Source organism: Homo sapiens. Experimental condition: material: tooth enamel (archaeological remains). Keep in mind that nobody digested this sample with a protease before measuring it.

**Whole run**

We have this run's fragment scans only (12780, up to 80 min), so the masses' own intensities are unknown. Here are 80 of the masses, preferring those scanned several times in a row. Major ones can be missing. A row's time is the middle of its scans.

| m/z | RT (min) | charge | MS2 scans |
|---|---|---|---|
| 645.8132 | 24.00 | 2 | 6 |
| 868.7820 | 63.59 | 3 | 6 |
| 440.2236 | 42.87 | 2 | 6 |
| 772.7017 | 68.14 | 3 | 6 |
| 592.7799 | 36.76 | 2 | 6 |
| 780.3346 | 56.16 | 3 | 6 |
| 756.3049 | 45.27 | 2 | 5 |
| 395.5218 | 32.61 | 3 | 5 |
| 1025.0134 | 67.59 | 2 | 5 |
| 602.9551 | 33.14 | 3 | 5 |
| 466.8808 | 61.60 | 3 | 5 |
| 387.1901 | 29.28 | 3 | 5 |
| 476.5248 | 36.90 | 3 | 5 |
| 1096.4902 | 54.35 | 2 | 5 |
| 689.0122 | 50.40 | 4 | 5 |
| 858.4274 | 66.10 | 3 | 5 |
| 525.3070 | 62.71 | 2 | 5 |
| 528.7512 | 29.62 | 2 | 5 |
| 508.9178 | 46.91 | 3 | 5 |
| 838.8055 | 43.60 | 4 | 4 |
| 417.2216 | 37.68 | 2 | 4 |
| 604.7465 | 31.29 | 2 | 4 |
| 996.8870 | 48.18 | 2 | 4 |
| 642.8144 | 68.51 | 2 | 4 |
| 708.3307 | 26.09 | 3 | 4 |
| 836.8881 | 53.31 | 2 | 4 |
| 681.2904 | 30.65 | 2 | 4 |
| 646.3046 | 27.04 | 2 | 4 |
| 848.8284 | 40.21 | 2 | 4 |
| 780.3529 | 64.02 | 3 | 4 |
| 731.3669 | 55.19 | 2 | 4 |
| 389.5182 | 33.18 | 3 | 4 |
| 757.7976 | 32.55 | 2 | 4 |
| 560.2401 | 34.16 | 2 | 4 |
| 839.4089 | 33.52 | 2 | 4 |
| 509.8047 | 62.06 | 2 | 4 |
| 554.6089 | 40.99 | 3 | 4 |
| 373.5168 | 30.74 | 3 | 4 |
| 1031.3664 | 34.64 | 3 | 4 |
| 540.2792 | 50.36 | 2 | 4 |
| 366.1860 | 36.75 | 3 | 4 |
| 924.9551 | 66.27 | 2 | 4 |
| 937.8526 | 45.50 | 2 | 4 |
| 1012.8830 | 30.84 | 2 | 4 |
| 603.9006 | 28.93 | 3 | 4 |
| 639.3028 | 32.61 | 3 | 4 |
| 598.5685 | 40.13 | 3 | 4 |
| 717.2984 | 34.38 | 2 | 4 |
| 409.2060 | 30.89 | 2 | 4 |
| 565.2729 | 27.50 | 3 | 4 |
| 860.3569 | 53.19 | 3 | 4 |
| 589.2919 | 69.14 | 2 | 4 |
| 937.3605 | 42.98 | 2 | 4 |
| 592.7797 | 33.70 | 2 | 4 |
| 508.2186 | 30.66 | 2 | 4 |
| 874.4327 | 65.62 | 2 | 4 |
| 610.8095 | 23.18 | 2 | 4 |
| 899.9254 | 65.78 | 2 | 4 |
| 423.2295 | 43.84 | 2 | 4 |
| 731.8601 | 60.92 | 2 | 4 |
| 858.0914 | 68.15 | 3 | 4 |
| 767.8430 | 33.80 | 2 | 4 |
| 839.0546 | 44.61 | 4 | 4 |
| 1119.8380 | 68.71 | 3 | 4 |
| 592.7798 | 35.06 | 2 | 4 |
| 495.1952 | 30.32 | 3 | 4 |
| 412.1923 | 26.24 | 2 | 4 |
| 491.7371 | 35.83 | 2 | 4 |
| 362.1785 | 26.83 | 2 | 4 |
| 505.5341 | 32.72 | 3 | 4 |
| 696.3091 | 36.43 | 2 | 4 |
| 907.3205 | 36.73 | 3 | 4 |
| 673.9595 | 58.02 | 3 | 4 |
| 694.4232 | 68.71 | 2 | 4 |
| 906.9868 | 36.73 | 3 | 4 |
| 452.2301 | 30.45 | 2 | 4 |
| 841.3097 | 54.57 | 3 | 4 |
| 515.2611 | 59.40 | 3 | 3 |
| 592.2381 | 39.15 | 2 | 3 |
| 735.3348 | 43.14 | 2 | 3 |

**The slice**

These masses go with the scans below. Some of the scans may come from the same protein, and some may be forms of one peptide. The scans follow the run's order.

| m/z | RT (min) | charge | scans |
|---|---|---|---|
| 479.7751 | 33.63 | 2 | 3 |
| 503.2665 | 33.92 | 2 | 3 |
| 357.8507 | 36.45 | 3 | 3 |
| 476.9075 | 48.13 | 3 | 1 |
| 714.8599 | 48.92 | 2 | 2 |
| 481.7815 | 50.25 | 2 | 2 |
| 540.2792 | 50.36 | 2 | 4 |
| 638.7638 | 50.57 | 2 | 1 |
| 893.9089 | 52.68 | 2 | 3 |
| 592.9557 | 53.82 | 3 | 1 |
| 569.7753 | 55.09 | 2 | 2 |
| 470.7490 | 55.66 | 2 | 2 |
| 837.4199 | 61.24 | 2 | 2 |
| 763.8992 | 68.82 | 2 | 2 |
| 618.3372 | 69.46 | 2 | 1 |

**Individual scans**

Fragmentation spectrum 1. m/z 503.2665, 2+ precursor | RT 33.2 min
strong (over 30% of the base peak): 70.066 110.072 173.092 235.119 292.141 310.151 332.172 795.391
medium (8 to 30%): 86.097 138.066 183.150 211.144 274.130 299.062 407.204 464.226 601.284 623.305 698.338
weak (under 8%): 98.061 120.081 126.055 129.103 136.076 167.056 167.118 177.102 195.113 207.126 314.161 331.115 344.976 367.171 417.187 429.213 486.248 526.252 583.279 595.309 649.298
What it could be:
1. PLPPHPGHPG, high
Protein: Amelogenin, X isoform (AMELX, Q99217) (or a close relative)
Peak identities:
mz,ion
110.072,immonium H
173.092,y2
235.119,int. PH
795.391,y8
292.141,y3-H2O
310.151,y3
70.066,immonium P
332.172,int. PPH
623.305,int. PPHPGH
183.150,a2
464.226,y5
698.338,y7
601.284,y6
211.144,b2
86.097,immonium L/I
195.113,int. PP
486.248,int. PPHPG
526.252,int. PHPGH
207.126,int. PH-CO
367.171,y4
167.118,int. PP-CO

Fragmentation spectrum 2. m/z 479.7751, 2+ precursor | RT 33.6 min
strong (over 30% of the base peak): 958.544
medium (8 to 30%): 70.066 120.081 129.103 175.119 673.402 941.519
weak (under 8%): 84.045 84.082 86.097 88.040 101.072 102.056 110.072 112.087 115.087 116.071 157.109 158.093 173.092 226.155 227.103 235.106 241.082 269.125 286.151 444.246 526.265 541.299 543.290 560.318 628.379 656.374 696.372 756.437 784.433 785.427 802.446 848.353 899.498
What it could be:
1. ERLGSLQR, medium
2. REAVSQLR, very low
3. ERLKEQR, very low
Protein: Rootletin (CROCC, Q5TZA2), if the peptide is right
Peak identities for the first candidate:
mz,ion
958.544,precursor
175.119,y1
673.402,y6
84.045,immonium E-H2O
86.097,immonium L/I
656.374,b6
543.290,b5
784.433,b7
628.379,a6
102.056,a1
112.087,immonium R-NH3
269.125,b2-NH3
560.318,y5
286.151,b2
101.072,immonium Q
756.437,a7
157.109,y1-H2O
158.093,y1-NH3
526.265,b5-NH3

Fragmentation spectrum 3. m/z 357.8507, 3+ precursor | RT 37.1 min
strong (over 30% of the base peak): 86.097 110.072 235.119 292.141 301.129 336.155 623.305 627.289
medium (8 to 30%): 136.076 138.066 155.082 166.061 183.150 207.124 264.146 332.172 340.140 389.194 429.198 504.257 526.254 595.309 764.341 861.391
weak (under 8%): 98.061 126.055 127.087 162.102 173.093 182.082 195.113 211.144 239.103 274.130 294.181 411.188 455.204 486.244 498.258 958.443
What it could be:
1. LPPHPGHPGY, high
Protein: Amelogenin, X isoform (AMELX, Q99217) (or a close relative)
Peak identities:
mz,ion
86.097,immonium L/I
110.072,immonium H
336.155,y3
235.119,int. PH
623.305,int. PPHPGH
627.289,y6
292.141,int. HPG
155.082,int. PG
183.150,a2
136.076,immonium Y
526.254,int. PHPGH
429.198,int. HPGH
207.124,int. PH-CO
332.172,int. PPH
861.391,y8
764.341,y7
389.194,int. PHPG
211.144,b2
239.103,y2
182.082,y1
486.244,int. PPHPG
127.087,int. PG-CO
195.113,int. PP
958.443,y9
455.204,y4-H2O

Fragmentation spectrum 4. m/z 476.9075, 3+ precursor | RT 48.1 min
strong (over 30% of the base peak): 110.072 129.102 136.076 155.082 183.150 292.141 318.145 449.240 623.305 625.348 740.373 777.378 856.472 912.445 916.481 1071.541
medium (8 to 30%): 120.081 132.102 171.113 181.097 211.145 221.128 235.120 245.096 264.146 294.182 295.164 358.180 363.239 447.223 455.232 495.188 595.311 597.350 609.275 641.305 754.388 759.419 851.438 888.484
What it could be:
1. M[Oxidation]PLPPHPGHPGYI, high
Protein: Amelogenin, X isoform (AMELX, Q99217) (or a close relative)
Peak identities:
mz,ion
110.072,immonium H
136.076,immonium Y
623.305,int. PPHPGH
449.240,y4
740.373,y7
1071.541,y10
916.481,b9-CH4SO
625.348,b6-CH4SO
318.145,int. PGY
292.141,int. HPG
358.180,b3
294.182,b3-CH4SO
181.097,b2-CH4SO
245.096,b2
295.164,y2
609.275,int. PGHPGY
455.232,b4
132.102,y1

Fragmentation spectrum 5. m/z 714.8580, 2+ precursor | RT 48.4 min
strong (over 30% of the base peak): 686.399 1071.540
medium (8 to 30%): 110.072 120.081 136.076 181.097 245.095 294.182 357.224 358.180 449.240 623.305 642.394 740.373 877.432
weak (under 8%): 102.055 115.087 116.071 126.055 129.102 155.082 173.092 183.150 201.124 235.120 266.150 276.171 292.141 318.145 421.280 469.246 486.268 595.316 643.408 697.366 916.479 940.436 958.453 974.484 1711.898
Same neutral mass as scan 4, at another charge and at about the same time. Shared peaks include scan 4's b2, b3, y4, y7 and y10.
What it could be:
1. M[Oxidation]PLPPHPGHPGYI, high
Protein: Amelogenin, X isoform (AMELX, Q99217) (or a close relative)
Peak identities:
mz,ion
1071.540,y10
358.180,b3
740.373,y7
245.095,b2
294.182,b3-CH4SO
623.305,int. PPHPGH
181.097,b2-CH4SO
449.240,y4
110.072,immonium H
136.076,immonium Y
877.432,y8
974.484,y9
318.145,int. PGY
292.141,int. HPG
916.479,b9-CH4SO

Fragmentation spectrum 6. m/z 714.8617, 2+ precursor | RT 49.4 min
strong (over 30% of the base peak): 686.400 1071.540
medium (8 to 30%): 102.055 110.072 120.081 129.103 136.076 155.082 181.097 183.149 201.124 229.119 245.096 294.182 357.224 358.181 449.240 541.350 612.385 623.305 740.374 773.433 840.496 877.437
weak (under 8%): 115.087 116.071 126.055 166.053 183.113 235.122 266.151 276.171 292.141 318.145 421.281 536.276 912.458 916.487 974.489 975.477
The same precursor as scan 5. Shared peaks include that scan's b2, b3, y4, y7, y8, y9 and y10.
What it could be:
1. M[Oxidation]PLPPHPGHPGYI, high
Protein: Amelogenin, X isoform (AMELX, Q99217) (or a close relative)
Peak identities:
mz,ion
1071.540,y10
740.374,y7
358.181,b3
136.076,immonium Y
623.305,int. PPHPGH
245.096,b2
294.182,b3-CH4SO
449.240,y4
110.072,immonium H
181.097,b2-CH4SO
877.437,y8
318.145,int. PGY
974.489,y9
292.141,int. HPG
916.487,b9-CH4SO
536.276,y10^2

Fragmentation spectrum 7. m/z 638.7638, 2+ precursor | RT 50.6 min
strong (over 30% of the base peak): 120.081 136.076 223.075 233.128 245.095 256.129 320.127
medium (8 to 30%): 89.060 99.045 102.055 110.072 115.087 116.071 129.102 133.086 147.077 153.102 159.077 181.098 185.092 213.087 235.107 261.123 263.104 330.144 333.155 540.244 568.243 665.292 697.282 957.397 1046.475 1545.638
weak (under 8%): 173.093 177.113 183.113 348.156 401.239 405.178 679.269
What it could be:
1. PYPSYGYEPM[Oxidation]G, fairly high
Protein: Amelogenin, X isoform (AMELX, Q99217)
Peak identities:
mz,ion
320.127,y3
136.076,immonium Y
233.128,a2
256.129,y3-CH4SO
223.075,y2
102.055,immonium E
261.123,b2
697.282,int. PSYGYE
159.077,y2-CH4SO
957.397,b8
330.144,int. YPS-H2O
665.292,b6
568.243,int. PSYGY
405.178,int. PSYG
348.156,int. YPS

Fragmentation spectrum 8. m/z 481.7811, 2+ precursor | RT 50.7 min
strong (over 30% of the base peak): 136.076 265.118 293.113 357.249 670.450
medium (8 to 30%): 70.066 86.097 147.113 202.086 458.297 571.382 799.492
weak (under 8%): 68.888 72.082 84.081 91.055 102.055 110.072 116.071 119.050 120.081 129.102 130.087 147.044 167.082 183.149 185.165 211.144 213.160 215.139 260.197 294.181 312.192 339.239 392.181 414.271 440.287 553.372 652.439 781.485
What it could be:
1. YEVLTPLK, high
Protein: Amelogenin, X isoform (AMELX, Q99217)
Peak identities:
mz,ion
136.076,immonium Y
357.249,y3
265.118,a2
670.450,y6
293.113,b2
458.297,y4
86.097,immonium L/I
70.066,immonium P
147.113,y1
799.492,y7
571.382,y5
211.144,int. PL
183.149,int. PL-CO
260.197,y2
72.082,immonium V
129.102,y1-H2O
102.055,immonium E
553.372,y5-H2O
781.485,y7-H2O
652.439,y6-H2O
440.287,y4-H2O
84.081,immonium K-NH3
339.239,y3-H2O
130.087,y1-NH3
215.139,int. LT
213.160,int. VL
392.181,b3
294.181,int. LTP-H2O
312.192,int. LTP
185.165,int. VL-CO

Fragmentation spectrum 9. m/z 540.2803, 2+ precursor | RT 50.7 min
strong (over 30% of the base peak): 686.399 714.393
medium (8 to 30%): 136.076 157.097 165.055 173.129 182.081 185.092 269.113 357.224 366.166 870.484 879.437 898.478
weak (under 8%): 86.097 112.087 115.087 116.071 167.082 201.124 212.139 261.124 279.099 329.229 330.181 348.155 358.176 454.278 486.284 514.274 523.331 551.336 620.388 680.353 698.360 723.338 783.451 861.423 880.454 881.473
What it could be:
1. SIRPPYPSY, high
Protein: Amelogenin, X isoform (AMELX, Q99217)
Peak identities:
mz,ion
686.399,a6
714.393,b6
357.224,b3
366.166,y3
185.092,int. PS
173.129,a2
136.076,immonium Y
182.081,y1
870.484,a8
879.437,y7
269.113,y2
898.478,b8
157.097,int. PS-CO
454.278,b4
86.097,immonium L/I
551.336,b5
723.338,y6
861.423,y7-H2O
348.155,y3-H2O
358.176,int. PPY
112.087,immonium R-NH3
329.229,a3
201.124,b2
167.082,int. PS-H2O
514.274,int. RPPY
261.124,int. PY

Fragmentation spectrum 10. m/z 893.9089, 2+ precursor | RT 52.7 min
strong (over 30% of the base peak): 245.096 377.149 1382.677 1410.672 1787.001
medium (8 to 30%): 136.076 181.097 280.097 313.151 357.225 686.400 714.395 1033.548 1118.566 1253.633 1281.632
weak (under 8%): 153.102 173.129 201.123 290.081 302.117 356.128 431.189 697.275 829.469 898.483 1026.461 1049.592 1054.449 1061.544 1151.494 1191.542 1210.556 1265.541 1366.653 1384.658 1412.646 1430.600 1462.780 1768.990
Compared with scan 9, the neutral mass is about 707.26 Da heavier. Shared peaks include scan 9's b2, b3, b6 and b8. Shifted by that mass: scan 9's y6 to 1430.600 (y13 here).
What it could be:
1. SIRPPYPSYGYEPM[Oxidation]GG, high
Protein: Amelogenin, X isoform (AMELX, Q99217)
Peak identities:
mz,ion
1410.672,b12
1382.677,a12
377.149,y4
245.096,int. PM[Oxidation]
1253.633,a11
714.395,b6
313.151,y4-CH4SO
1281.632,b11
280.097,y3
357.225,b3
1118.566,b10
686.400,a6
1033.548,a9
136.076,immonium Y
1061.544,b9
898.483,b8
173.129,a2
302.117,int. PM[Oxidation]G
201.123,b2
1430.600,y13

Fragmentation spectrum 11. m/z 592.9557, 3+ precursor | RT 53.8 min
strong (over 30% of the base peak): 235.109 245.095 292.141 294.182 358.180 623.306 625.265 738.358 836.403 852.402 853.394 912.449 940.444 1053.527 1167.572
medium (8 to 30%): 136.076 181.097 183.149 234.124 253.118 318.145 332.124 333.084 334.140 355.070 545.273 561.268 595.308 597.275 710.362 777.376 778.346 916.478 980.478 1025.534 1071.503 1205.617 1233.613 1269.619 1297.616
What it could be:
1. M[Oxidation]PLPPHPGHPGYINFS, fairly high
Protein: Amelogenin, X isoform (AMELX, Q99217) (or a close relative)
Peak identities:
mz,ion
623.306,int. PPHPGH
358.180,b3
245.095,b2
292.141,int. HPG
235.109,y2-H2O
294.182,b3-CH4SO
836.403,b15^2
136.076,immonium Y
181.097,b2-CH4SO
1297.616,b12
318.145,int. PGY
980.478,b9
1233.613,b12-CH4SO
1269.619,a12
916.478,b9-CH4SO
253.118,y2
545.273,int. PGYIN

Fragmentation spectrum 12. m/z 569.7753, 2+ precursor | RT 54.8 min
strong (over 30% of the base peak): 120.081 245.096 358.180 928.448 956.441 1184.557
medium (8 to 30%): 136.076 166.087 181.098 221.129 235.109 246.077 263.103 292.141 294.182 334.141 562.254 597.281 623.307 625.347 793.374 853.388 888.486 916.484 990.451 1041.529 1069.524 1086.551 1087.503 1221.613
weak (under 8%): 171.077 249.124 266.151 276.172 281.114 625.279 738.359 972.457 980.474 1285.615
What it could be:
1. HPGHPGYINF, low
Protein: Amelogenin, X isoform (AMELX, Q99217) (or a close relative), if the peptide is right
Peak identities:
mz,ion
120.081,immonium F
956.441,b9-NH3
166.087,y1
136.076,immonium Y
292.141,b3
263.103,y2-NH3

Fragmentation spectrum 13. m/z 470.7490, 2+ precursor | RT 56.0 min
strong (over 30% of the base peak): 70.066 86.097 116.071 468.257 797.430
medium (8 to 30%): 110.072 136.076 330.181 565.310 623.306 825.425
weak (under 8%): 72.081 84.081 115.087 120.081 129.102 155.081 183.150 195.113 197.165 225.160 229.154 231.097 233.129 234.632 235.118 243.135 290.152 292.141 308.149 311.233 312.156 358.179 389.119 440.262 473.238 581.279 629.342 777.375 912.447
What it could be:
1. [Gln->pyro-Glu]-QSIRPPYP, fairly high
Protein: Amelogenin, X isoform (AMELX, Q99217)
Peak identities:
mz,ion
70.066,immonium P
116.071,y1
797.430,a7
468.257,b4
86.097,immonium L/I
825.425,b7
136.076,immonium Y
565.310,b5
234.632,b4^2
473.238,y4
629.342,y5
195.113,int. PP
440.262,a4
312.156,b3
358.179,y3-H2O

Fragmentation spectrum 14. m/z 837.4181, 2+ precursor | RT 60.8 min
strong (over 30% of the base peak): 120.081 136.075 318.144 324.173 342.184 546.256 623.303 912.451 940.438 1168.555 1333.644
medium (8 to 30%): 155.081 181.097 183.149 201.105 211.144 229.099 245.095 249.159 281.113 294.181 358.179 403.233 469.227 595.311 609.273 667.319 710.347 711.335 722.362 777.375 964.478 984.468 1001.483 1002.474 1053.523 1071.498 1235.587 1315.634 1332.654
What it could be:
1. MPLPPHPGHPGYINF, fairly high
Protein: Amelogenin, X isoform (AMELX, Q99217) (or a close relative)
Peak identities:
mz,ion
623.303,int. PPHPGH
342.184,b3
120.081,immonium F
136.075,immonium Y
318.144,int. PGY
324.173,b3-H2O
1001.483,y9
964.478,b9
1332.654,y12
1235.587,y11
229.099,b2
710.347,y6
609.273,int. PGHPGY
201.105,a2

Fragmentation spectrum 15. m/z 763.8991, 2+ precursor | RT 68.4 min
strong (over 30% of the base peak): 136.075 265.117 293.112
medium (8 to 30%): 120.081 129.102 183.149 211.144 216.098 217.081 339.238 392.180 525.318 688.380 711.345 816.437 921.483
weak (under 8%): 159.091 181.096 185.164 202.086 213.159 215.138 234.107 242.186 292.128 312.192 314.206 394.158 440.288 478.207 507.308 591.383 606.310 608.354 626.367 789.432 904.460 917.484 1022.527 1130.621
Relative to scan 8, this peptide measures about 564.24 Da heavier. The peaks in common include scan 8's b2 and b3. Shifted by that mass: that scan's y1 to 711.345 (y5 here), y3 to 921.483 (y7 here), y4 to 1022.527 (y8 here).
What it could be:
1. YEVLTPLKWYQS, high
Protein: Amelogenin, X isoform (AMELX, Q99217)
Peak identities:
mz,ion
293.112,b2
136.075,immonium Y
265.117,a2
392.180,b3
339.238,int. PLK
921.483,y7
816.437,int. PLKWYQ
525.318,int. PLKW
711.345,y5
688.380,int. PLKWY
216.098,y2-H2O
183.149,int. PL-CO
211.144,int. PL
217.081,y2-NH3
1022.527,y8
440.288,int. TPLK
213.159,int. VL
185.164,int. VL-CO
215.138,int. LT
1130.621,b9
234.107,y2
312.192,int. LTP
314.206,int. VLT
159.091,immonium W
292.128,int. YQ
242.186,int. LK
606.310,b5
904.460,y7-NH3
478.207,int. WYQ

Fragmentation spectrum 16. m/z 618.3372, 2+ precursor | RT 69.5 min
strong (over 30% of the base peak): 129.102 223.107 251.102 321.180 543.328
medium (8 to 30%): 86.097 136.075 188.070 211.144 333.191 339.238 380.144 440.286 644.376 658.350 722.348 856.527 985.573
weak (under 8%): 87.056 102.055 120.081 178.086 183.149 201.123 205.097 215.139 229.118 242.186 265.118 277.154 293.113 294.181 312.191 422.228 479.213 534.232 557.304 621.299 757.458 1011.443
What it could be:
1. SYEVLTPLKW, high
Protein: Amelogenin, X isoform (AMELX, Q99217)
Peak identities:
mz,ion
223.107,a2
251.102,b2
543.328,y4
339.238,int. PLK
380.144,b3
333.191,y2
86.097,immonium L/I
136.075,immonium Y
644.376,y5
211.144,int. PL
856.527,y7
440.286,int. TPLK
985.573,y8
757.458,y6
183.149,int. PL-CO
312.191,int. LTP
201.123,int. EV-CO
242.186,int. LK
293.113,int. YE
229.118,int. EV
102.055,immonium E
265.118,int. YE-CO
479.213,b4
205.097,y1
215.139,int. LT
294.181,int. LTP-H2O

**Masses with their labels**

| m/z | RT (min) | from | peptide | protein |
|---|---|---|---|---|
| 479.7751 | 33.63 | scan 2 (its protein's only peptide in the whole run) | ERLGSLQR (uncertain) | CROCC, if the peptide is right (rests on one peptide) |
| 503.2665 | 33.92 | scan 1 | PLPPHPGHPG | AMELX (or a close relative) |
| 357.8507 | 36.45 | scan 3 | LPPHPGHPGY | AMELX (or a close relative) |
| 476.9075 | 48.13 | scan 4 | M[Oxidation]PLPPHPGHPGYI | AMELX (or a close relative) |
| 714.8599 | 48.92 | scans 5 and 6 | M[Oxidation]PLPPHPGHPGYI | AMELX (or a close relative) |
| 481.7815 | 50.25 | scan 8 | YEVLTPLK | AMELX |
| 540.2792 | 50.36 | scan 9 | SIRPPYPSY | AMELX |
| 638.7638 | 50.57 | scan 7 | PYPSYGYEPM[Oxidation]G | AMELX |
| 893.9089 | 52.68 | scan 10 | SIRPPYPSYGYEPM[Oxidation]GG | AMELX |
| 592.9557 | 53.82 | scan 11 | M[Oxidation]PLPPHPGHPGYINFS | AMELX (or a close relative) |
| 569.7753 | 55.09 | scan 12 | HPGHPGYINF (uncertain) | AMELX (or a close relative), if the peptide is right |
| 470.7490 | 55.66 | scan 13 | [Gln->pyro-Glu]-QSIRPPYP | AMELX |
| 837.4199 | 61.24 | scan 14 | MPLPPHPGHPGYINF | AMELX (or a close relative) |
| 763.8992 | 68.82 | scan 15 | YEVLTPLKWYQS | AMELX |
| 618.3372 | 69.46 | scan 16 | SYEVLTPLKW | AMELX |

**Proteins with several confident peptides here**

- Scans 1, 3, 4, 5, 6, 7, 8, 9, 10, 11, 13, 14, 15 and 16: 12 peptides of Amelogenin, X isoform (AMELX, Q99217). These scans cover residues 17-59 of its 191 residues. 5 of the peptides could also come from a close relative. Scan 12 may belong here too.